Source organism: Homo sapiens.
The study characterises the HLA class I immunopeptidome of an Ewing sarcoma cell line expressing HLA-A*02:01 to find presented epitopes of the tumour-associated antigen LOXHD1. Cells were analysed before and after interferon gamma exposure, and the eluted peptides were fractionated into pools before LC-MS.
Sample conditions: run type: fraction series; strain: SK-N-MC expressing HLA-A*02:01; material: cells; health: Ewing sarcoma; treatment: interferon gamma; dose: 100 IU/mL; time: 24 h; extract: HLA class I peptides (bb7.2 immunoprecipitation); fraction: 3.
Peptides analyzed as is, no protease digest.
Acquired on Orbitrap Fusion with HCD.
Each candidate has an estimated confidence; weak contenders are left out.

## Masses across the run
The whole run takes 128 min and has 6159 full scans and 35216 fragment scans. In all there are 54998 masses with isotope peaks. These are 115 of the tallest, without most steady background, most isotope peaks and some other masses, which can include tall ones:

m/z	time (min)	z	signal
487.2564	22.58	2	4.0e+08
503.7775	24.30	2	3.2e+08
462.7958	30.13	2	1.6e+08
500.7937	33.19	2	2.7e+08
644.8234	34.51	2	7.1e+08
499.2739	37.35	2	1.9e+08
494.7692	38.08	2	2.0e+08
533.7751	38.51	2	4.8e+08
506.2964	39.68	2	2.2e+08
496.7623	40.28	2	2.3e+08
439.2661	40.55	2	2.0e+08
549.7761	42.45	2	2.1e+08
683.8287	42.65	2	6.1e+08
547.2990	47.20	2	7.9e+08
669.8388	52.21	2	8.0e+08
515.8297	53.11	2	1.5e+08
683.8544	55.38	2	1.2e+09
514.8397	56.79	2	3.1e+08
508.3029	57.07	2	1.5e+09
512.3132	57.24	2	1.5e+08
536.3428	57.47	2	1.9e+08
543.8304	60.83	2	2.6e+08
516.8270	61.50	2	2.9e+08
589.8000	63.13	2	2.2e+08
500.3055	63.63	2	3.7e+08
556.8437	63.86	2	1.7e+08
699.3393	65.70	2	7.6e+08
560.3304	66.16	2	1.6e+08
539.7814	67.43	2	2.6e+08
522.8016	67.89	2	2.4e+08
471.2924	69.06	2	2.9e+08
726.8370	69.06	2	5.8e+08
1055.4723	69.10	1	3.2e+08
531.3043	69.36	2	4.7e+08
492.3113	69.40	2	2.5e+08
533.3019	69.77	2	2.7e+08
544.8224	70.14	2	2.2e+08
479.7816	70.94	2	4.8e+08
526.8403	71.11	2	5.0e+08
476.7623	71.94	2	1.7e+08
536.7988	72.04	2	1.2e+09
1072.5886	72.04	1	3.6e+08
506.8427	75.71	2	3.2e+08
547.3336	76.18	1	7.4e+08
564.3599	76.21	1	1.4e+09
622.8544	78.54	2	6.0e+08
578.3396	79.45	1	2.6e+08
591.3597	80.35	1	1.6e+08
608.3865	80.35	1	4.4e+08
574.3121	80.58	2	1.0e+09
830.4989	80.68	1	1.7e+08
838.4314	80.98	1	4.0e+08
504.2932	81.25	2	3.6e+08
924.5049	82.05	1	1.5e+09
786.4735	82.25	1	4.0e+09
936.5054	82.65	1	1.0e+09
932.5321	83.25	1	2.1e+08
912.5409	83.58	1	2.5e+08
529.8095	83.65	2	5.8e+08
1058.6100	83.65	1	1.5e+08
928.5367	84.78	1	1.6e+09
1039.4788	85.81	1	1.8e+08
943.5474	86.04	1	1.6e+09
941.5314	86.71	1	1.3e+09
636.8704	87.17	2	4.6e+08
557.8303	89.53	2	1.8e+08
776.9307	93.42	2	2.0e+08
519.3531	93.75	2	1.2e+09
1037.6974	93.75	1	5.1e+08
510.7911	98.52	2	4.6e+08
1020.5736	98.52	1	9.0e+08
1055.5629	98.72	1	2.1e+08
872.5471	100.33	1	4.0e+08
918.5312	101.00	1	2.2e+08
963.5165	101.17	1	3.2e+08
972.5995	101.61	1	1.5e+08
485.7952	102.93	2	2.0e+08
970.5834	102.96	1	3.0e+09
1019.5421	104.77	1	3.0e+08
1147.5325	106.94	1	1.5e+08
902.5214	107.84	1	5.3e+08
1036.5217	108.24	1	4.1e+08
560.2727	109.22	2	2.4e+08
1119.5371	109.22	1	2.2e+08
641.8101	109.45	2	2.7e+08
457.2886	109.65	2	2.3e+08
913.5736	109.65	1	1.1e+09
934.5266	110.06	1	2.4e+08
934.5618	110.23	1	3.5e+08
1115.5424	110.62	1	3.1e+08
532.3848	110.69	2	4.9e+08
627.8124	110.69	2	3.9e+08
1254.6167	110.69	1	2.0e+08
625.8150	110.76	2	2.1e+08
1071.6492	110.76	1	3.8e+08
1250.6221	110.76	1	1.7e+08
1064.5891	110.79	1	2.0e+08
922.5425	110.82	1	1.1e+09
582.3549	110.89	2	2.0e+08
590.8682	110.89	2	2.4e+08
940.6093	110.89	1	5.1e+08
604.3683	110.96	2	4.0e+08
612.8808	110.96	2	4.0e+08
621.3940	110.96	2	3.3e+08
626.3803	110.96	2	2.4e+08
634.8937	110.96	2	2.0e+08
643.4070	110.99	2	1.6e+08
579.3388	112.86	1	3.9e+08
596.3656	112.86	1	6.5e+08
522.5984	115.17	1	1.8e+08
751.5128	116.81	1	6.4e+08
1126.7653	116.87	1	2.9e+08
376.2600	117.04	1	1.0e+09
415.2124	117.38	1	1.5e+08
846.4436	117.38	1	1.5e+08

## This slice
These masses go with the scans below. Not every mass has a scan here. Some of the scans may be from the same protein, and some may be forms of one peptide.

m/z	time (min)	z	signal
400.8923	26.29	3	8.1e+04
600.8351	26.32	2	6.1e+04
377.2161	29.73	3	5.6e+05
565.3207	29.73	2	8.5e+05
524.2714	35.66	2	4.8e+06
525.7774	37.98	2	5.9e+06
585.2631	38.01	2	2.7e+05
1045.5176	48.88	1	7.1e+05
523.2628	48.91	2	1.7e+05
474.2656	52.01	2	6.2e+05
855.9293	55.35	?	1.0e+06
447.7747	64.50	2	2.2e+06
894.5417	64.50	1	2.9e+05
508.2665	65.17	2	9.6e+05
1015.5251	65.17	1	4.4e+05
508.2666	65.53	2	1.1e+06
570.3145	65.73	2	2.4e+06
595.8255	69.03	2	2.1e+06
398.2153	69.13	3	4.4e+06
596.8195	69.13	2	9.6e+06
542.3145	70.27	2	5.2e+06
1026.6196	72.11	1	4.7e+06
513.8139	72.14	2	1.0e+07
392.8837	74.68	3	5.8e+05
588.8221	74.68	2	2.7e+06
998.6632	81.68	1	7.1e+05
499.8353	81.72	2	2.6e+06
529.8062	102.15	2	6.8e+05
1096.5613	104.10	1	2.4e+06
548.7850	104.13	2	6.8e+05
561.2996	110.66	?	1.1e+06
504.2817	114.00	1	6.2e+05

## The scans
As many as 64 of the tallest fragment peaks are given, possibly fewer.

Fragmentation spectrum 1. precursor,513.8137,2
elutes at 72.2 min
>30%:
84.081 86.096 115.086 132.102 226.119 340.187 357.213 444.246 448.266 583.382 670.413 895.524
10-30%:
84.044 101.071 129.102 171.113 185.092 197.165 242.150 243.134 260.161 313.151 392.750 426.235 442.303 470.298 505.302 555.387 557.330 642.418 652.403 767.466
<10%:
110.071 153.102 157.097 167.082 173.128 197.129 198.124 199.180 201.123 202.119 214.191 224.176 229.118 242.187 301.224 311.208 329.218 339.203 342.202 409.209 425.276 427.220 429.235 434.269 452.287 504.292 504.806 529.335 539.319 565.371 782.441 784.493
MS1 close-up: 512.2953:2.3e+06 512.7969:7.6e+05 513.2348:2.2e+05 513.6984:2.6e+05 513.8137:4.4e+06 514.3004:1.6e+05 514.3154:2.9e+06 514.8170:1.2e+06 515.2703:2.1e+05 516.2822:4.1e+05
Suggested sequence: KLDIISPQL
ID confidence: 0.99
Protein: Thyroid receptor-interacting protein 11 (TRIP11, Q15643)
Annotated peaks: 84.044 (imm Q-NH3); 84.081 (imm K-NH3); 86.096 (imm L/I); 101.071 (imm Q); 132.102 (y1); 157.097 (internal SP-CO); 167.082 (internal SP-H2O); 173.128 (internal IS-CO); 185.092 (internal SP); 198.124 (internal PQ-CO); 201.123 (internal IS); 214.191 (a2); 224.176 (b2-H2O); 226.119 (internal PQ); 229.118 (internal LD); 242.150 (y2-H2O); 242.187 (b2); 243.134 (y2-NH3); 260.161 (y2); 313.151 (internal SPQ); 329.218 (a3); 339.203 (b3-H2O); 340.187 (b3-NH3); 342.202 (internal LDI); 357.213 (b3); 426.235 (y4-H2O); 427.220 (y4-NH3); 429.235 (internal DIIS); 442.303 (a4); 444.246 (y4); 448.266 (b8^2); 452.287 (b4-H2O); 470.298 (b4); 504.806 (precursor-H2O^2); 505.302 (precursor-NH3^2); 539.319 (y5-H2O); 555.387 (a5); 557.330 (y5); 565.371 (b5-H2O); 583.382 (b5); 642.418 (a6); 652.403 (b6-H2O); 670.413 (b6); 767.466 (b7); 895.524 (b8)

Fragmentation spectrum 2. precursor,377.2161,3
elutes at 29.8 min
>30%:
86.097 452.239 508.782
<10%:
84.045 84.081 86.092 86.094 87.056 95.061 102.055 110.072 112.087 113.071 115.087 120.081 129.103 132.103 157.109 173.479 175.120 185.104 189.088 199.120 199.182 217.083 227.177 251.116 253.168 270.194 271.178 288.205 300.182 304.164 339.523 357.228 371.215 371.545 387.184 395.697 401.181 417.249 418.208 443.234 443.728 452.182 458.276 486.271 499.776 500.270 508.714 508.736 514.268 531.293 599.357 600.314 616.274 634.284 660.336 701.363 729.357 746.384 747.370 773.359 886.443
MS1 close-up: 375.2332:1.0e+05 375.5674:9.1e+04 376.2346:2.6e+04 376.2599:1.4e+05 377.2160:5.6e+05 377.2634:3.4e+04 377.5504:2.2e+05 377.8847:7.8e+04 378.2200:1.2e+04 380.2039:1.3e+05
Suggested sequence: ILRSENERL
ID confidence: 0.99
Protein: Thyroid receptor-interacting protein 11 (TRIP11, Q15643)
Annotated peaks: 84.045 (imm E-H2O); 86.097 (imm L/I); 87.056 (imm N); 102.055 (imm E); 112.087 (imm R-NH3); 132.103 (y1); 189.088 (internal SE-CO); 199.182 (a2); 217.083 (internal SE); 227.177 (b2); 270.194 (y2-H2O); 271.178 (y2-NH3); 288.205 (y2); 300.182 (b5^2); 339.523 (y8^3); 357.228 (internal LRS); 371.215 (precursor-H2O^3); 371.545 (precursor-NH3^3); 417.249 (y3); 443.234 (y7-H2O^2); 443.728 (y7-NH3^2); 452.239 (y7^2); 486.271 (internal LRSE); 499.776 (b8^2); 500.270 (y8-NH3^2); 508.782 (y8^2); 514.268 (y4-NH3); 531.293 (y4); 599.357 (b5); 660.336 (y5); 729.357 (y6-H2O); 747.370 (y6); 886.443 (y7-NH3)

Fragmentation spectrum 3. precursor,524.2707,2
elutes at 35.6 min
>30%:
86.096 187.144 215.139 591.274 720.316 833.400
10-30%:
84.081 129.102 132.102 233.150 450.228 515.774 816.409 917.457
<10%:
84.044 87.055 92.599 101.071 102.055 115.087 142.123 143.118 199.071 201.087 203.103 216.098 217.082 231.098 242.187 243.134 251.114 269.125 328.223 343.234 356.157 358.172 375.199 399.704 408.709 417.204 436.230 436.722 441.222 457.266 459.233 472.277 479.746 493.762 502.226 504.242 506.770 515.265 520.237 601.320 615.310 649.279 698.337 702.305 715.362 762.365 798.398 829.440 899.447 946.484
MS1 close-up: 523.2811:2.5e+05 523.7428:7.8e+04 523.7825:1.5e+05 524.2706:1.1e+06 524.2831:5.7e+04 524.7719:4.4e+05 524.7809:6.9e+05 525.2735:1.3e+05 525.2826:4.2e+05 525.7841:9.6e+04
Suggested sequence: TLLESEREA
ID confidence: 0.99
Protein: Small ribosomal subunit protein eS28 (RPS28, P62857)
Annotated peaks: 84.044 (imm E-H2O); 86.096 (imm L/I); 102.055 (imm E); 187.144 (a2); 199.071 (internal ES-H2O); 201.087 (y2-H2O); 215.139 (b2); 217.082 (internal ES); 243.134 (internal LE); 328.223 (b3); 358.172 (y3-NH3); 375.199 (y3); 417.204 (y7^2); 457.266 (b4); 479.746 (b8^2); 502.226 (internal ESER); 504.242 (y4); 515.265 (precursor-H2O^2); 591.274 (y5); 702.305 (y6-H2O); 720.316 (y6); 829.440 (b7); 833.400 (y7); 946.484 (y8)
Probable second peptide in the scan: KLTEENTTL, charge 2, m/z 524.78; its peaks: 132.102 (y1); 233.150 (y2); 242.187 (b2); 343.234 (b3); 472.277 (b4); 601.320 (b5); 715.362 (b6); 816.409 (b7); 917.457 (b8)

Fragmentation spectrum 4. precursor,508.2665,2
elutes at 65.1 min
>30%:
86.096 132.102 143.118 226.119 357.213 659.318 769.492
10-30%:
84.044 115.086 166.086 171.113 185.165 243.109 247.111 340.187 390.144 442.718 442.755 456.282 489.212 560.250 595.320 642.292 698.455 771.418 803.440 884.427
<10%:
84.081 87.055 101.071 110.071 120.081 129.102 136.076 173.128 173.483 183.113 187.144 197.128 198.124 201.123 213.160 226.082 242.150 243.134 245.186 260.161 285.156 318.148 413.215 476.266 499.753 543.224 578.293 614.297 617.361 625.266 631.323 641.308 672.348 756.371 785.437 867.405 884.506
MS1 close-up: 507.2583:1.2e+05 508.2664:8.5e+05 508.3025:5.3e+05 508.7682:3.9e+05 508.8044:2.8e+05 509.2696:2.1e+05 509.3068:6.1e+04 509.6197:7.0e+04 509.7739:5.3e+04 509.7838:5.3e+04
Suggested sequence: GLNQM(+15.99)VPQI
ID confidence: 0.99
Protein: Zinc finger CCHC domain-containing protein 2 (ZCCHC2, Q9C0B9)
Annotated peaks: 84.044 (imm Q-NH3); 86.096 (imm L/I); 87.055 (imm N); 101.071 (imm Q); 132.102 (y1); 143.118 (a2); 171.113 (b2); 197.128 (internal VP); 198.124 (internal PQ-CO); 226.119 (internal PQ); 242.150 (y2-H2O); 243.109 (internal NQ); 243.134 (y2-NH3); 260.161 (y2); 285.156 (b3); 340.187 (y3-NH3); 357.213 (y3); 390.144 (internal NQM(+15.99)); 413.215 (b4); 456.282 (y4); 476.266 (precursor-CH4SO^2); 489.212 (internal NQM(+15.99)V); 499.753 (precursor-NH3^2); 543.224 (b5-NH3); 560.250 (b5); 595.320 (b6-CH4SO); 631.323 (a6); 641.308 (b6-H2O); 642.292 (b6-NH3); 659.318 (b6); 756.371 (b7); 867.405 (b8-NH3); 884.427 (b8)
Probable second peptide in the scan: VM(+15.99)APRTVLL, charge 2, m/z 508.30; its peaks: 245.186 (y2); 247.111 (b2); 318.148 (b3); 672.348 (b6); 698.455 (y6); 769.492 (y7); 771.418 (b7); 884.506 (b8)

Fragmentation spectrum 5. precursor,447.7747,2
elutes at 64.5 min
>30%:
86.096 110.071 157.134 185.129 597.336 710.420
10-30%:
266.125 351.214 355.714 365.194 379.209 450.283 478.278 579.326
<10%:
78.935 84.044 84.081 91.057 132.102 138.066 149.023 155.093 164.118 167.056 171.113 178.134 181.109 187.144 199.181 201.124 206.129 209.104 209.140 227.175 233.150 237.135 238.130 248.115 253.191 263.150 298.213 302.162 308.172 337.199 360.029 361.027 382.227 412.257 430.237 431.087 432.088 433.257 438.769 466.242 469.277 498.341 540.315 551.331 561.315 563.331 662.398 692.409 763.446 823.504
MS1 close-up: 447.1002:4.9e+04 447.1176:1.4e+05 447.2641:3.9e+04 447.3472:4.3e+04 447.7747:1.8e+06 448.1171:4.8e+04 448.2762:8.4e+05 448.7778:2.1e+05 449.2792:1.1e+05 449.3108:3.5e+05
Suggested sequence: ALLGAHVTI
ID confidence: 0.99
Protein: Protein N-lysine methyltransferase METTL21A (METTL21A, Q8WXB1)
Annotated peaks: 86.096 (imm L/I); 110.071 (imm H); 132.102 (y1); 157.134 (a2); 171.113 (internal LG); 181.109 (internal AH-CO); 185.129 (b2); 199.181 (internal LL-CO); 201.124 (internal VT); 209.104 (internal AH); 209.140 (internal HV-CO); 227.175 (internal LL); 233.150 (y2); 237.135 (internal HV); 266.125 (internal GAH); 298.213 (b3); 308.172 (internal AHV); 355.714 (y7^2); 365.194 (internal GAHV); 379.209 (internal LGAH); 382.227 (b8^2); 412.257 (y8^2); 438.769 (precursor-H2O^2); 469.277 (y4); 540.315 (y5); 563.331 (b6); 579.326 (y6-H2O); 597.336 (y6); 662.398 (b7); 692.409 (y7-H2O); 710.420 (y7); 763.446 (b8); 823.504 (y8)

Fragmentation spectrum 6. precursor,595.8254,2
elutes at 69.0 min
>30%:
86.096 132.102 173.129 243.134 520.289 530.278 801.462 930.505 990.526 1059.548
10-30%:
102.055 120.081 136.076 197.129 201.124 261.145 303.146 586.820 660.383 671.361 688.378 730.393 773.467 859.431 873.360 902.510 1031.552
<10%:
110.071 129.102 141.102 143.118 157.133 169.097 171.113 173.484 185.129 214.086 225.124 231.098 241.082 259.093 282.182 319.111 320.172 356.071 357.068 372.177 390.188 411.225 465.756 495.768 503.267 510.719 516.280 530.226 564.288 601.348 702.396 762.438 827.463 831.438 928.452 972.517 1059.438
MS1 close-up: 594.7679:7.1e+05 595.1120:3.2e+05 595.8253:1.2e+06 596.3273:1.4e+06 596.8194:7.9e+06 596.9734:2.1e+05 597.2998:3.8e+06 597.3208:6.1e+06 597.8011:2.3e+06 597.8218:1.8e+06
Suggested sequence: SLYRPALEEL
ID confidence: 0.99
Protein: 26S proteasome non-ATPase regulatory subunit 2 (PSMD2, Q13200)
Annotated peaks: 86.096 (imm L/I); 102.055 (imm E); 132.102 (y1); 136.076 (imm Y); 141.102 (internal PA-CO); 157.133 (internal AL-CO); 169.097 (internal PA); 173.129 (a2); 185.129 (internal AL); 201.124 (b2); 231.098 (internal EE-CO); 241.082 (internal EE-H2O); 243.134 (y2-H2O); 259.093 (internal EE); 261.145 (y2); 282.182 (internal PAL); 320.172 (internal YR); 372.177 (y3-H2O); 390.188 (y3); 411.225 (internal PALE); 465.756 (b8^2); 495.768 (y8^2); 503.267 (y4); 520.289 (b4); 530.278 (b9^2); 586.820 (precursor-H2O^2); 660.383 (a6); 671.361 (y6); 688.378 (b6); 773.467 (a7); 801.462 (b7); 827.463 (y7); 902.510 (a8); 930.505 (b8); 972.517 (y8-H2O); 990.526 (y8); 1031.552 (a9); 1059.548 (b9)

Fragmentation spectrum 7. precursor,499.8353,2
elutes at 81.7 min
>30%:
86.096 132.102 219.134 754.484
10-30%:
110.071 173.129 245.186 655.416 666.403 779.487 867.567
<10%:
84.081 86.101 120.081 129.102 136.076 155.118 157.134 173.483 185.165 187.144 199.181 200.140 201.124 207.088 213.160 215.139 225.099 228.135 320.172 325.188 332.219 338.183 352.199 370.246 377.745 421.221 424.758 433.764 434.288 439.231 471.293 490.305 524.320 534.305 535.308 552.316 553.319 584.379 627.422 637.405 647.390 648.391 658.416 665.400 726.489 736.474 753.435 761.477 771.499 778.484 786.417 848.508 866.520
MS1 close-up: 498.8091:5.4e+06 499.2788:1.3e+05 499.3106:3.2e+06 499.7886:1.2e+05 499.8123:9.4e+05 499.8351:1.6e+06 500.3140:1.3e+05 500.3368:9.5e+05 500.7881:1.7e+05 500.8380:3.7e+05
Suggested sequence: KLQTLAVLL
ID confidence: 0.85
Lower-ranked matches: none of these (prob. 0.15)
Protein: Helicase SRCAP (SRCAP, Q6ZRS2)
Annotated peaks: 84.081 (imm K-NH3); 86.096 (imm L/I); 132.102 (y1); 185.165 (internal VL-CO); 213.160 (internal VL); 245.186 (y2); 370.246 (b3); 377.745 (b7^2); 434.288 (b8^2); 471.293 (b4); 584.379 (b5); 627.422 (a6); 637.405 (b6-H2O); 655.416 (b6); 726.489 (a7); 736.474 (b7-H2O); 754.484 (b7); 867.567 (b8)
Probable second peptide in the scan: TLHSIIISL, charge 2, m/z 498.81; its peaks: 215.139 (b2); 219.134 (y2); 332.219 (y3); 352.199 (b3); 439.231 (b4); 552.316 (b5); 665.400 (b6); 778.484 (b7)

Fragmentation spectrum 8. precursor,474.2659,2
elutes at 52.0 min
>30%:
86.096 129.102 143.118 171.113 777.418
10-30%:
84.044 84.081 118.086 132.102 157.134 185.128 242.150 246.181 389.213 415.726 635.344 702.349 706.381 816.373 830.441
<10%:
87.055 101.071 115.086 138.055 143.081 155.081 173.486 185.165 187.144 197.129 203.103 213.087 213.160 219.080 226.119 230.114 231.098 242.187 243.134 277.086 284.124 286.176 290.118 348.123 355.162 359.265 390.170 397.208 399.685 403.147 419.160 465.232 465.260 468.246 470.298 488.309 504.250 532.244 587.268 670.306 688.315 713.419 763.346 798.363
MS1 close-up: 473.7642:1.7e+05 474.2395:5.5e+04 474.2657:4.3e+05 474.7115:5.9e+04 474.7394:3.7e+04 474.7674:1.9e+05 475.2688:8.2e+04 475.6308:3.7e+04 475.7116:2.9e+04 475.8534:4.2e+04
Suggested sequence: GLAAM(+15.99)ELKV
ID confidence: 0.99
Protein: Ras association domain-containing protein 7 (RASSF7, Q02833)
Annotated peaks: 84.044 (imm E-H2O); 84.081 (imm K-NH3); 86.096 (imm L/I); 115.086 (internal AA-CO); 118.086 (y1); 143.081 (internal AA); 143.118 (a2); 171.113 (b2); 219.080 (internal AM(+15.99)); 242.150 (b3); 242.187 (internal LK); 243.134 (internal EL); 246.181 (y2); 277.086 (internal M(+15.99)E); 290.118 (internal AAM(+15.99)); 348.123 (internal AM(+15.99)E); 359.265 (y3); 389.213 (y7^2); 390.170 (internal M(+15.99)EL); 415.726 (b8^2); 419.160 (internal AAM(+15.99)E); 465.260 (precursor-H2O^2); 470.298 (y4-H2O); 488.309 (y4); 635.344 (y5); 702.349 (b7); 706.381 (y6); 713.419 (y7-CH4SO); 777.418 (y7); 830.441 (b8)
Probable second peptide in the scan: ALTEGDTQL, charge 2, m/z 474.24; its peaks: 132.102 (y1); 185.128 (b2); 286.176 (b3); 587.268 (b6); 688.315 (b7); 763.346 (y7); 816.373 (b8)

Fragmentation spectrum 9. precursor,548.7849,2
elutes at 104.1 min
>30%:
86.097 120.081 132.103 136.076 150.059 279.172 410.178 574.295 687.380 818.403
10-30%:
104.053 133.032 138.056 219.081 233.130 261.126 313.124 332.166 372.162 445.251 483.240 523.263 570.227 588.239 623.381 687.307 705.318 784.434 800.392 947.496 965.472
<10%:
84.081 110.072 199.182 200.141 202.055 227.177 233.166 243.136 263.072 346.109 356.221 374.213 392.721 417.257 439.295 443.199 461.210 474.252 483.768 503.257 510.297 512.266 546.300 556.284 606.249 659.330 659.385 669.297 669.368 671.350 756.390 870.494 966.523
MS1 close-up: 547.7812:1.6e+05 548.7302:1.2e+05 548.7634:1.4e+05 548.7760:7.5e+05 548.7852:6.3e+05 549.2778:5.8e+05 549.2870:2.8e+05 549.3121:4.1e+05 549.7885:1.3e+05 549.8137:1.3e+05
Suggested sequence: ELM(+15.99)DTVIFI
ID confidence: 0.90
Protein: Very long chain fatty acid elongase 1 (ELOVL1, Q9BW60)
Annotated peaks: 86.097 (imm L/I); 104.053 (imm M); 120.081 (imm F); 132.103 (y1); 243.136 (b2); 279.172 (y2); 372.162 (b3-H2O); 588.239 (b5-H2O); 606.249 (b5); 687.307 (b6-H2O); 705.318 (b6); 800.392 (b7-H2O); 818.403 (b7); 965.472 (b8)
Probable second peptide in the scan: AM(+15.99)LLEIPYM, charge 2, m/z 548.78; its peaks: 150.059 (y1); 219.081 (b2); 313.124 (y2); 332.166 (b3); 410.178 (y3); 445.251 (b4); 523.263 (y4); 574.295 (b5); 687.380 (b6); 784.434 (b7); 947.496 (b8)

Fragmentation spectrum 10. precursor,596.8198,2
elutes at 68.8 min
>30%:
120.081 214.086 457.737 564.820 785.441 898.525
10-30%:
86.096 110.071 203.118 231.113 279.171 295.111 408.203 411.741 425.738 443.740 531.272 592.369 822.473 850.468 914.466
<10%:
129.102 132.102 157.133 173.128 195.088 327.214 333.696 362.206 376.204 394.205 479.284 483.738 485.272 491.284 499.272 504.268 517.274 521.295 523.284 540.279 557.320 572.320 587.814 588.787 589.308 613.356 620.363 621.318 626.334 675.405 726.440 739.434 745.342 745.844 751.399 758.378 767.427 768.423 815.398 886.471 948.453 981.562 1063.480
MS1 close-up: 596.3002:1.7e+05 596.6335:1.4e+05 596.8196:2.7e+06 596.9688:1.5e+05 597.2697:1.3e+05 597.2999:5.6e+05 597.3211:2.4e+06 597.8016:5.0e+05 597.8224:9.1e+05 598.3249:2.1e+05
Suggested sequence: FM(+15.99)LGRHGVFL
ID confidence: 0.99
Protein: 26S proteasome non-ATPase regulatory subunit 2 (PSMD2, Q13200)
Annotated peaks: 86.096 (imm L/I); 110.071 (imm H); 120.081 (imm F); 132.102 (y1); 195.088 (internal HG); 231.113 (b2-CH4SO); 279.171 (y2); 295.111 (b2); 327.214 (internal LGR); 457.737 (b8^2); 491.284 (y9-CH4SO^2); 523.284 (y9^2); 531.272 (b9^2); 557.320 (b5-CH4SO); 564.820 (precursor-CH4SO^2); 572.320 (y5); 587.814 (precursor-H2O^2); 621.318 (b5); 751.399 (b7-CH4SO); 758.378 (b6); 768.423 (y7-NH3); 785.441 (y7); 815.398 (b7); 850.468 (b8-CH4SO); 886.471 (a8); 898.525 (y8); 914.466 (b8); 981.562 (y9-CH4SO)

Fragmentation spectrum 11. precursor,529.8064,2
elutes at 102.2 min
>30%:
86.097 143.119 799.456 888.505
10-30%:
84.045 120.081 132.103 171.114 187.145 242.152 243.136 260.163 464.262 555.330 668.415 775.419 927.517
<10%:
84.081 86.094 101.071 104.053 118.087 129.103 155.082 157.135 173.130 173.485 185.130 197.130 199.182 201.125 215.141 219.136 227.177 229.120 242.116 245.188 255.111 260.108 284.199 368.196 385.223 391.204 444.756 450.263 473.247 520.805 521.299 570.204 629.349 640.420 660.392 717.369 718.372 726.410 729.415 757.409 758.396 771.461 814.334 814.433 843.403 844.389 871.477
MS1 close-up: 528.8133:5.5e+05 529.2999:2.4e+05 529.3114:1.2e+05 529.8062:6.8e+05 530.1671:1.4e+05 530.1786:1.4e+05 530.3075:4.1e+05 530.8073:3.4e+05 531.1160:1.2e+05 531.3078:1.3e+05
Suggested sequence: GLLDRIMQL
ID confidence: 0.99
Protein: Phenylalanine--tRNA ligase beta subunit (FARSB, Q9NSD9)
Annotated peaks: 84.045 (imm Q-NH3); 86.097 (imm L/I); 101.071 (imm Q); 104.053 (imm M); 132.103 (y1); 143.119 (a2); 171.114 (b2); 199.182 (internal LL-CO); 201.125 (internal LD-CO); 227.177 (internal LL); 229.120 (internal LD); 242.152 (y2-H2O); 243.136 (y2-NH3); 260.108 (internal MQ); 260.163 (y2); 284.199 (b3); 385.223 (internal LDR); 391.204 (y3); 444.756 (y7^2); 464.262 (b8^2); 520.805 (precursor-H2O^2); 521.299 (precursor-NH3^2); 555.330 (b5); 640.420 (a6); 660.392 (y5); 668.415 (b6); 757.409 (y6-H2O); 758.396 (y6-NH3); 771.461 (a7); 775.419 (y6); 799.456 (b7); 871.477 (y7-NH3); 888.505 (y7); 927.517 (b8)

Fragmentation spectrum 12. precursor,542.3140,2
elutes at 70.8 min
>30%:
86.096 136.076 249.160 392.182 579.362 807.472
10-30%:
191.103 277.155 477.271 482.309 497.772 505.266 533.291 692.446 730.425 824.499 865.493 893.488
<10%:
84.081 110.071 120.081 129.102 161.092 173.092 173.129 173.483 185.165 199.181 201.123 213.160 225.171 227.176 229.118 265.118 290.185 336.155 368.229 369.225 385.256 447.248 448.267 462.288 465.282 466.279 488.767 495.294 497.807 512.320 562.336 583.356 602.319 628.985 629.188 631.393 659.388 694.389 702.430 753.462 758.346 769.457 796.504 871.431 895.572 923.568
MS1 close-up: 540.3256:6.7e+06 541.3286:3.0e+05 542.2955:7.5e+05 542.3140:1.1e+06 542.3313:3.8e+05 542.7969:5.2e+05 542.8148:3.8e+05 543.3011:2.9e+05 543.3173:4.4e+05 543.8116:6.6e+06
Suggested sequence: YIDLPPPRL
ID confidence: 0.99
Protein: POZ-, AT hook-, and zinc finger-containing protein 1 (PATZ1, Q9HBE1)
Annotated peaks: 86.096 (imm L/I); 136.076 (imm Y); 201.123 (internal ID-CO); 229.118 (internal ID); 249.160 (a2); 277.155 (b2); 290.185 (y5^2); 368.229 (y3-NH3); 385.256 (y3); 392.182 (b3); 448.267 (internal PPPR); 465.282 (y4-NH3); 477.271 (a4); 482.309 (y4); 505.266 (b4); 562.336 (y5-NH3); 579.362 (y5); 602.319 (b5); 692.446 (y6); 807.472 (y7)
Probable second peptide in the scan: RLIEFAYTA, charge 2, m/z 542.30; its peaks: 191.103 (y2); 512.320 (b4); 659.388 (b5); 730.425 (b6); 893.488 (b7)

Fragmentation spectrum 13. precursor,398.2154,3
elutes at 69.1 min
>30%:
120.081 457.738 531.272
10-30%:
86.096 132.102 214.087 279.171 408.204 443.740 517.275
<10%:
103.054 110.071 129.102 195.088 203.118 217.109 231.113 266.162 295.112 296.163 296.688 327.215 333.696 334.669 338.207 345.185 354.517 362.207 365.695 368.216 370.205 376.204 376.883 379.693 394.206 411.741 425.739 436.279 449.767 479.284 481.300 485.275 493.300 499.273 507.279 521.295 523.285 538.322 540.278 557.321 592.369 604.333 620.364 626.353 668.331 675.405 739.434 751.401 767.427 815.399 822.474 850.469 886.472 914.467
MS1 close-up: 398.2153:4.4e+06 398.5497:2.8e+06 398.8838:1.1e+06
The same neutral mass as scan 10, at another charge and at about the same time. The peaks in common include scan 10's b2, b7, b8, b8^2, b9^2, y1, y2 and y9^2.
Suggested sequence: FM(+15.99)LGRHGVFL
ID confidence: 0.99
Protein: 26S proteasome non-ATPase regulatory subunit 2 (PSMD2, Q13200)
Annotated peaks: 86.096 (imm L/I); 110.071 (imm H); 120.081 (imm F); 132.102 (y1); 195.088 (internal HG); 231.113 (b2-CH4SO); 279.171 (y2); 295.112 (b2); 327.215 (internal LGR); 376.883 (precursor-CH4SO^3); 379.693 (b6^2); 408.204 (b7^2); 449.767 (y8^2); 457.738 (b8^2); 523.285 (y9^2); 531.272 (b9^2); 557.321 (b5-CH4SO); 751.401 (b7-CH4SO); 815.399 (b7); 850.469 (b8-CH4SO); 886.472 (a8); 914.467 (b8)

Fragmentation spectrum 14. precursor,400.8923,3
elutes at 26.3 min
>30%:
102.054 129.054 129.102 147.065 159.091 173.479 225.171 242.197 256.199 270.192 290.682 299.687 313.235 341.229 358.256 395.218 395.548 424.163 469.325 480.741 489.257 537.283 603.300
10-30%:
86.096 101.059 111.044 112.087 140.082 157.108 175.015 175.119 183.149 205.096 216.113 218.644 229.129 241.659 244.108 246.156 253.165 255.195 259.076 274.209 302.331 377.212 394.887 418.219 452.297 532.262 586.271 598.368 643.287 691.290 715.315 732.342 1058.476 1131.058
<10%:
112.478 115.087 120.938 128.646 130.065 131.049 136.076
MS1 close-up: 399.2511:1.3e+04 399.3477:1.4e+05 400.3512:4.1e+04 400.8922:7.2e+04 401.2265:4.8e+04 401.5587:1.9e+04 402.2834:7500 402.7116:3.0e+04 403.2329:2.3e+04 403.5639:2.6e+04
Suggested sequence: RLAKENGWRA
ID confidence: 0.99
Protein: tRNA (cytidine(32)/guanosine(34)-2'-O)-methyltransferase (FTSJ1, Q9UET6)
Annotated peaks: 86.096 (imm L/I); 102.054 (imm E); 112.087 (imm R-NH3); 159.091 (imm W); 216.113 (internal GW-CO); 229.129 (y2-NH3); 242.197 (a2); 244.108 (internal GW); 246.156 (y2); 253.165 (b2-NH3); 270.192 (b2); 290.682 (b5-H2O^2); 299.687 (b5^2); 313.235 (a3); 341.229 (b3); 394.887 (precursor-H2O^3); 395.218 (precursor-NH3^3); 452.297 (b4-NH3); 469.325 (b4); 489.257 (y4); 586.271 (y5-NH3); 598.368 (b5); 603.300 (y5); 715.315 (y6-NH3); 732.342 (y6)

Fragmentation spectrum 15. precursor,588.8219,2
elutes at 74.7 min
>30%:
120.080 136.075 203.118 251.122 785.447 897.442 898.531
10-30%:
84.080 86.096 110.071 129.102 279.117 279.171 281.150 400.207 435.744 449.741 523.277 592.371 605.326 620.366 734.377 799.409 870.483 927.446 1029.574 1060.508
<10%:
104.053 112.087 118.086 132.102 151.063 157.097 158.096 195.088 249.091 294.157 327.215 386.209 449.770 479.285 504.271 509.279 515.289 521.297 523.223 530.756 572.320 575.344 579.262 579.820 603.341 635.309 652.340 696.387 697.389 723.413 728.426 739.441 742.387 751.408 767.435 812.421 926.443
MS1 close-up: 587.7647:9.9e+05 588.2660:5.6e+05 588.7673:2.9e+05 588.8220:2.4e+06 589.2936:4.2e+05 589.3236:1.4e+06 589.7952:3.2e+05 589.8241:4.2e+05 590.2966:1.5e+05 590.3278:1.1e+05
Against scan 13, this peptide measures about 16.00 Da lighter. Shared peaks include scan 13's y1, y2 and y8^2. Moved by the same mass, divided by the ion's charge: that scan's b2 to 279.117, b7 to 799.409, b7^2 to 400.207, b8^2 to 449.741, b9^2 to 523.277.
Suggested sequence: FMLGRHGVFL
ID confidence: 0.99
Protein: 26S proteasome non-ATPase regulatory subunit 2 (PSMD2, Q13200)
Annotated peaks: 86.096 (imm L/I); 104.053 (imm M); 110.071 (imm H); 112.087 (imm R-NH3); 120.080 (imm F); 129.102 (internal GV-CO); 132.102 (y1); 157.097 (internal GV); 195.088 (internal HG); 251.122 (a2); 279.117 (b2); 279.171 (y2); 294.157 (internal HGV); 327.215 (internal LGR); 400.207 (b7^2); 449.741 (b8^2); 449.770 (y8^2); 515.289 (y9^2); 523.277 (b9^2); 572.320 (y5); 579.820 (precursor-H2O^2); 605.326 (b5); 728.426 (y6); 742.387 (b6); 785.447 (y7); 799.409 (b7); 898.531 (y8); 1029.574 (y9)
Probable second peptide in the scan: KLDDYVYYV, charge 2, m/z 589.29; its peaks: 118.086 (y1); 281.150 (y2); 635.309 (b5); 734.377 (b6); 897.442 (b7); 1060.508 (b8)

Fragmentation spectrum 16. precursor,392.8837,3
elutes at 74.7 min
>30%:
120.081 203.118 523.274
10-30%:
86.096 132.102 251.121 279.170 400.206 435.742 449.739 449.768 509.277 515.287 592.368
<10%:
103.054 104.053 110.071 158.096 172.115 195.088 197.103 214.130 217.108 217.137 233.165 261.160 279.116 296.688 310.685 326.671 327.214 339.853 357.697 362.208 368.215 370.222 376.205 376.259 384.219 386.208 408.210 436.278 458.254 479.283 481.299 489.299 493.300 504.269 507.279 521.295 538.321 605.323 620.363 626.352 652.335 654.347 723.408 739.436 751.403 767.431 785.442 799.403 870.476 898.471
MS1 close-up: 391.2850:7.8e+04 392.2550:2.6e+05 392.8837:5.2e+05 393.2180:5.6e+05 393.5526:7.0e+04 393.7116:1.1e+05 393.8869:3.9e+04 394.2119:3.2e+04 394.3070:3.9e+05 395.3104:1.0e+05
The same neutral mass as scan 15, in a different charge state and at about the same time. Shared peaks include scan 15's b7^2, b8^2, b9^2, y1, y2, y7, y8^2 and y9^2.
Suggested sequence: FMLGRHGVFL
ID confidence: 0.99
Protein: 26S proteasome non-ATPase regulatory subunit 2 (PSMD2, Q13200)
Annotated peaks: 86.096 (imm L/I); 104.053 (imm M); 110.071 (imm H); 120.081 (imm F); 132.102 (y1); 195.088 (internal HG); 214.130 (internal GR); 251.121 (a2); 261.160 (y2-H2O); 279.116 (b2); 279.170 (y2); 327.214 (internal LGR); 400.206 (b7^2); 408.210 (internal GRHG); 449.739 (b8^2); 449.768 (y8^2); 458.254 (internal MLGR); 515.287 (y9^2); 523.274 (b9^2); 605.323 (b5); 785.442 (y7); 799.403 (b7); 870.476 (a8); 898.471 (b8)

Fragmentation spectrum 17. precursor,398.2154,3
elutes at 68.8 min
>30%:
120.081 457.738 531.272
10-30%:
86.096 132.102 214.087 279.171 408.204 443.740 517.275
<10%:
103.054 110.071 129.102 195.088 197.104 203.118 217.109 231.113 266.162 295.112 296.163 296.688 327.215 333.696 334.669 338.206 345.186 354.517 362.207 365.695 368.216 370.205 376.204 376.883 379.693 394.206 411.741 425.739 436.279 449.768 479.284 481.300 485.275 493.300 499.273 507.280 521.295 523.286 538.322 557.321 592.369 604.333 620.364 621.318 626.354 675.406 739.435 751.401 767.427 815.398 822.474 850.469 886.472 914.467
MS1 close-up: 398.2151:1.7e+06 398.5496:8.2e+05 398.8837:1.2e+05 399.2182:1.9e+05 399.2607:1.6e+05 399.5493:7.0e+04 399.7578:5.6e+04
Same precursor as scan 13 and at about the same time. Recurring here: scan 13's b7^2, b8, b8^2, b9^2, y1, y2, y8^2 and y9^2.
Suggested sequence: FM(+15.99)LGRHGVFL
ID confidence: 0.99
Protein: 26S proteasome non-ATPase regulatory subunit 2 (PSMD2, Q13200)
Annotated peaks: 86.096 (imm L/I); 110.071 (imm H); 120.081 (imm F); 132.102 (y1); 195.088 (internal HG); 231.113 (b2-CH4SO); 279.171 (y2); 295.112 (b2); 327.215 (internal LGR); 376.883 (precursor-CH4SO^3); 379.693 (b6^2); 408.204 (b7^2); 449.768 (y8^2); 457.738 (b8^2); 523.286 (y9^2); 531.272 (b9^2); 557.321 (b5-CH4SO); 621.318 (b5); 751.401 (b7-CH4SO); 815.398 (b7); 850.469 (b8-CH4SO); 886.472 (a8); 914.467 (b8)

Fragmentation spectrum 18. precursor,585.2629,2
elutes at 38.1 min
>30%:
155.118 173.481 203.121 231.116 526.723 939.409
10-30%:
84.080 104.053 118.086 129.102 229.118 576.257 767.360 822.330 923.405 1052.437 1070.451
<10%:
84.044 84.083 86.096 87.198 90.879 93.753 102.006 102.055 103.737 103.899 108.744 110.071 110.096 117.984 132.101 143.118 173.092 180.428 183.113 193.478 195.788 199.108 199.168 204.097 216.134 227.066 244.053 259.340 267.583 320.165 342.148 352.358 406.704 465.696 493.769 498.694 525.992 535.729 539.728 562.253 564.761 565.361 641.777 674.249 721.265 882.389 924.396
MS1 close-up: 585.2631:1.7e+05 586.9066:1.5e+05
Suggested sequence: VMGDSKSSMEV
ID confidence: 0.98
Protein: 26S proteasome non-ATPase regulatory subunit 2 (PSMD2, Q13200)
Annotated peaks: 84.044 (imm E-H2O); 84.080 (imm K-NH3); 102.055 (imm E); 104.053 (imm M); 118.086 (y1); 203.121 (a2); 216.134 (internal SK); 229.118 (y2-H2O); 231.116 (b2); 526.723 (b10^2); 535.729 (y10^2); 576.257 (precursor-H2O^2); 767.360 (y7); 882.389 (y8); 923.405 (b9); 939.409 (y9); 1052.437 (b10); 1070.451 (y10)

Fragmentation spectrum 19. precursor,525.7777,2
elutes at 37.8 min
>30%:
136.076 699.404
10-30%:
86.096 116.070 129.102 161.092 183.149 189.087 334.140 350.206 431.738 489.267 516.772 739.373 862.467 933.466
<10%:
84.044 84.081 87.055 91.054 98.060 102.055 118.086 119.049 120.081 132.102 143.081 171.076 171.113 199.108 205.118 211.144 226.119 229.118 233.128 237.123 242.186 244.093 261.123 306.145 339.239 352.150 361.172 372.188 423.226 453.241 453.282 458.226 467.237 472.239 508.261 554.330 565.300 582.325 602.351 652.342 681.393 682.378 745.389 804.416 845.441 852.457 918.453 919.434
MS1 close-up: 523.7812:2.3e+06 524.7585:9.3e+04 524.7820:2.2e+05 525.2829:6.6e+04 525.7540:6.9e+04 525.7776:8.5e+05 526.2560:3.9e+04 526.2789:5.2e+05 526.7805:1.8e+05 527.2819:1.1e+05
Suggested sequence: STYPIKNEV
ID confidence: 0.99
Protein: Dolichyl-diphosphooligosaccharide--protein glycosyltransferase subunit STT3A (STT3A, P46977)
Annotated peaks: 84.044 (imm E-H2O); 84.081 (imm K-NH3); 86.096 (imm L/I); 87.055 (imm N); 102.055 (imm E); 118.086 (y1); 136.076 (imm Y); 161.092 (a2); 171.076 (b2-H2O); 183.149 (internal PI-CO); 189.087 (b2); 211.144 (internal PI); 229.118 (y2-H2O); 233.128 (internal YP-CO); 242.186 (internal IK); 244.093 (internal NE); 261.123 (internal YP); 334.140 (b3-H2O); 339.239 (internal PIK); 350.206 (y6^2); 352.150 (b3); 361.172 (y3); 372.188 (internal KNE); 423.226 (y7-NH3^2); 431.738 (y7^2); 453.282 (internal PIKN); 467.237 (b8^2); 472.239 (y4-NH3); 489.267 (y4); 516.772 (precursor-H2O^2); 582.325 (internal PIKNE); 602.351 (y5); 681.393 (y6-H2O); 682.378 (y6-NH3); 699.404 (y6); 845.441 (y7-NH3); 862.467 (y7); 933.466 (b8)

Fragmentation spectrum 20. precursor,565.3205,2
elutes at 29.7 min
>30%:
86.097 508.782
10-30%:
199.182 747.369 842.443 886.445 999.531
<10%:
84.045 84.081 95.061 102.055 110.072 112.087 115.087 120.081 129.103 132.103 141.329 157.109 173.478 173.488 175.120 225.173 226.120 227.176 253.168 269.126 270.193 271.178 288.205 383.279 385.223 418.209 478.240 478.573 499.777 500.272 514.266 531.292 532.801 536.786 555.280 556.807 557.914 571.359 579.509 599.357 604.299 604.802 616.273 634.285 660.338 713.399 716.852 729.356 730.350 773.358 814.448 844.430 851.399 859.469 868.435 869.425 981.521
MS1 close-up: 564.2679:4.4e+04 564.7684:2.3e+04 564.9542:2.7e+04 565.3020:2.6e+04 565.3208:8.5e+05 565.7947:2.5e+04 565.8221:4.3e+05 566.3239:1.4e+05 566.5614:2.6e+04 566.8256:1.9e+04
Same neutral mass as scan 2, in a different charge state and at about the same time. Shared peaks include scan 2's b5, b8^2, y1, y2, y4, y5, y6 and y8^2.
Suggested sequence: ILRSENERL
ID confidence: 0.99
Protein: Thyroid receptor-interacting protein 11 (TRIP11, Q15643)
Annotated peaks: 84.045 (imm E-H2O); 86.097 (imm L/I); 102.055 (imm E); 112.087 (imm R-NH3); 132.103 (y1); 199.182 (a2); 227.176 (b2); 270.193 (y2-H2O); 271.178 (y2-NH3); 288.205 (y2); 383.279 (b3); 499.777 (b8^2); 500.272 (y8-NH3^2); 508.782 (y8^2); 514.266 (y4-NH3); 531.292 (y4); 556.807 (precursor-NH3^2); 571.359 (a5); 599.357 (b5); 660.338 (y5); 713.399 (b6); 729.356 (y6-H2O); 730.350 (y6-NH3); 747.369 (y6); 814.448 (a7); 842.443 (b7); 886.445 (y7-NH3); 981.521 (b8-NH3); 999.531 (y8-NH3)

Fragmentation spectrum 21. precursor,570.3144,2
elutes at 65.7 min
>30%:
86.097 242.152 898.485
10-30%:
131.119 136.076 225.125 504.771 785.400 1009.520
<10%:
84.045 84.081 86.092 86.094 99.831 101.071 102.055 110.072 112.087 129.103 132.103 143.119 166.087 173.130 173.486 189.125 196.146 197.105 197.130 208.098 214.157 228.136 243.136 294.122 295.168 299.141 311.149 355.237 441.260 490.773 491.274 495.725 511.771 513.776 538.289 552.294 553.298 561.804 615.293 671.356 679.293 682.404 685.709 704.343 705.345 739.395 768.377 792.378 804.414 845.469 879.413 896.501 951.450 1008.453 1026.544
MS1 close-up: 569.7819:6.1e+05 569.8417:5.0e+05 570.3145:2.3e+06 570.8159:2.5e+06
Suggested sequence: IQLNGRYYL
ID confidence: 0.99
Protein: Rap guanine nucleotide exchange factor 6 (RAPGEF6, Q8TEU7)
Annotated peaks: 84.045 (imm Q-NH3); 86.097 (imm L/I); 101.071 (imm Q); 112.087 (imm R-NH3); 132.103 (y1); 136.076 (imm Y); 214.157 (a2); 225.125 (b2-NH3); 228.136 (internal LN); 242.152 (b2); 295.168 (y2); 355.237 (b3); 441.260 (internal LNGR); 504.771 (b8^2); 513.776 (y8^2); 561.804 (precursor-NH3^2); 671.356 (y5); 682.404 (b6); 768.377 (y6-NH3); 785.400 (y6); 845.469 (b7); 898.485 (y7); 1009.520 (y8-NH3); 1026.544 (y8)
Probable second peptide in the scan: RM(+15.99)YPDLSEL, charge 2, m/z 570.27; its peaks: 679.293 (b5); 792.378 (b6); 879.413 (b7); 1008.453 (b8)

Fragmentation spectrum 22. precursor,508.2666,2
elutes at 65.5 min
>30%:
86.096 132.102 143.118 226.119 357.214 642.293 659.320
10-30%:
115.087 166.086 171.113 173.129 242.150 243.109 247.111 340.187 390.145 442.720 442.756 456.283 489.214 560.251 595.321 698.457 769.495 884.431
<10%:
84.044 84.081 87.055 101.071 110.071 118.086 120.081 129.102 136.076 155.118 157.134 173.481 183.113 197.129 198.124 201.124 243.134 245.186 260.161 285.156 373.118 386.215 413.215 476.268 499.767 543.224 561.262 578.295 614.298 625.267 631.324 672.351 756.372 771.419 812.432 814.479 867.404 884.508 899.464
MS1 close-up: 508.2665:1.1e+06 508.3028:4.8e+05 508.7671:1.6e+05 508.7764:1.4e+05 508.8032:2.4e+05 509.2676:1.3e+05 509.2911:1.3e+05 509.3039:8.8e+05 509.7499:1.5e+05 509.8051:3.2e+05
Same precursor as scan 4 and at about the same time. Recurring here: that scan's b5, b6, b7, b8, y1, y2, y3 and y4.
Suggested sequence: GLNQM(+15.99)VPQI
ID confidence: 0.99
Protein: Zinc finger CCHC domain-containing protein 2 (ZCCHC2, Q9C0B9)
Annotated peaks: 84.044 (imm Q-NH3); 86.096 (imm L/I); 87.055 (imm N); 101.071 (imm Q); 132.102 (y1); 143.118 (a2); 171.113 (b2); 197.129 (internal VP); 198.124 (internal PQ-CO); 226.119 (internal PQ); 242.150 (y2-H2O); 243.109 (internal NQ); 243.134 (y2-NH3); 260.161 (y2); 285.156 (b3); 340.187 (y3-NH3); 357.214 (y3); 390.145 (internal NQM(+15.99)); 413.215 (b4); 456.283 (y4); 476.268 (precursor-CH4SO^2); 489.214 (internal NQM(+15.99)V); 543.224 (b5-NH3); 560.251 (b5); 595.321 (b6-CH4SO); 631.324 (a6); 642.293 (b6-NH3); 659.320 (b6); 756.372 (b7); 867.404 (b8-NH3); 884.431 (b8)
Probable second peptide in the scan: VM(+15.99)APRTVLL, charge 2, m/z 508.30; its peaks: 245.186 (y2); 247.111 (b2); 672.351 (b6); 698.457 (y6); 769.495 (y7); 771.419 (b7); 884.508 (b8)

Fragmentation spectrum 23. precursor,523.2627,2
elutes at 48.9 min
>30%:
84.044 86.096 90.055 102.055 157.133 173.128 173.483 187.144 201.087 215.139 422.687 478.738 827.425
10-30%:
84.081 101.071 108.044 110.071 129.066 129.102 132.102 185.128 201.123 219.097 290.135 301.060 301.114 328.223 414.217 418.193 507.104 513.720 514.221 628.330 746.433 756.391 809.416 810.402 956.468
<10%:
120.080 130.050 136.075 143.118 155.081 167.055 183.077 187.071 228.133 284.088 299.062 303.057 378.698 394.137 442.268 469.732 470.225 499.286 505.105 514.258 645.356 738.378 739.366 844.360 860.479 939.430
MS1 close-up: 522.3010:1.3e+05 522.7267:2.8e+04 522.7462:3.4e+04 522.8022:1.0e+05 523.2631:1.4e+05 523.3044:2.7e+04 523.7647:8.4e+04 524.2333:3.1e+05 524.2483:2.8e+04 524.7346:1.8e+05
Suggested sequence: TLLNGEQAEA
ID confidence: 0.99
Protein: Ribonucleoprotein PTB-binding 1 (RAVER1, Q8IY67)
Annotated peaks: 84.044 (imm E-H2O); 86.096 (imm L/I); 90.055 (y1); 101.071 (imm Q); 102.055 (imm E); 187.071 (internal GE); 187.144 (a2); 201.087 (y2-H2O); 215.139 (b2); 219.097 (y2); 228.133 (internal LN); 290.135 (y3); 301.114 (internal NGE); 328.223 (b3); 418.193 (y4); 442.268 (b4); 499.286 (b5); 514.258 (precursor-H2O^2); 628.330 (b6); 738.378 (b7-H2O); 739.366 (b7-NH3); 756.391 (b7); 809.416 (b8-H2O); 810.402 (b8-NH3); 827.425 (b8); 956.468 (b9)

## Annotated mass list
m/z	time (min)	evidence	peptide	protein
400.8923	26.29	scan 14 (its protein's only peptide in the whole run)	RLAKENGWRA	FTSJ1 (rests on one peptide)
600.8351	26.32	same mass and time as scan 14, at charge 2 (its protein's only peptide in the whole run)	RLAKENGWRA	FTSJ1 (rests on one peptide)
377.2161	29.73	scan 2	ILRSENERL	TRIP11
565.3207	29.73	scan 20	ILRSENERL	TRIP11
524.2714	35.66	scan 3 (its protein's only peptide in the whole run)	TLLESEREA	RPS28 (rests on one peptide)
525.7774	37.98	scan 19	STYPIKNEV	STT3A
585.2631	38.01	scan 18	VMGDSKSSMEV	PSMD2
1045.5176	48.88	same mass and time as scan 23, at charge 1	TLLNGEQAEA	RAVER1
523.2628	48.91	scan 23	TLLNGEQAEA	RAVER1
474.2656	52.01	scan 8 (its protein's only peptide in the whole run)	GLAAM(+15.99)ELKV	RASSF7 (rests on one peptide)
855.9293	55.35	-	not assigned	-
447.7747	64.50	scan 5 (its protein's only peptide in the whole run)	ALLGAHVTI	METTL21A (rests on one peptide)
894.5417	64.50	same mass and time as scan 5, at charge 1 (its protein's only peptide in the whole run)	ALLGAHVTI	METTL21A (rests on one peptide)
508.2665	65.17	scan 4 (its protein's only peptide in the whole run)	GLNQM(+15.99)VPQI	ZCCHC2 (rests on one peptide)
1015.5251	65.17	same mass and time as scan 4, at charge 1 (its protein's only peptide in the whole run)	GLNQM(+15.99)VPQI	ZCCHC2 (rests on one peptide)
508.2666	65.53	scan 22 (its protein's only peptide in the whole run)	GLNQM(+15.99)VPQI	ZCCHC2 (rests on one peptide)
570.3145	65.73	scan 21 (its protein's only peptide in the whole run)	IQLNGRYYL	RAPGEF6 (rests on one peptide)
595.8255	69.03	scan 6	SLYRPALEEL	PSMD2
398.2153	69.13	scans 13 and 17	FM(+15.99)LGRHGVFL	PSMD2
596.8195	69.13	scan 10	FM(+15.99)LGRHGVFL	PSMD2
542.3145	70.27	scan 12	YIDLPPPRL	PATZ1
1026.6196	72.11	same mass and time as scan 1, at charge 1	KLDIISPQL	TRIP11
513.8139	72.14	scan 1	KLDIISPQL	TRIP11
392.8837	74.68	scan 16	FMLGRHGVFL	PSMD2
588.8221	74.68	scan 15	FMLGRHGVFL	PSMD2
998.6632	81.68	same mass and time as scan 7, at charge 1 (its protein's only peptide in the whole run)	KLQTLAVLL	SRCAP (rests on one peptide)
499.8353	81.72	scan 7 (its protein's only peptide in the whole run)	KLQTLAVLL	SRCAP (rests on one peptide)
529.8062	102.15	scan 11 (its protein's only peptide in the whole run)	GLLDRIMQL	FARSB (rests on one peptide)
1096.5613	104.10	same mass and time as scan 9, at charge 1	ELM(+15.99)DTVIFI	ELOVL1
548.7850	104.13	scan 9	ELM(+15.99)DTVIFI	ELOVL1
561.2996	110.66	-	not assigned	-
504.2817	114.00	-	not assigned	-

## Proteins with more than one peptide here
- Scans 1, 2 and 20: 2 peptides of Thyroid receptor-interacting protein 11 (TRIP11, Q15643). These scans cover residues 63-71 and 1308-1316 of its 1979 residues.
- Scans 6, 10, 13, 15, 16, 17 and 18: 3 peptides of 26S proteasome non-ATPase regulatory subunit 2 (PSMD2, Q13200). These scans cover residues 69-78, 296-305 and 504-514 of its 908 residues.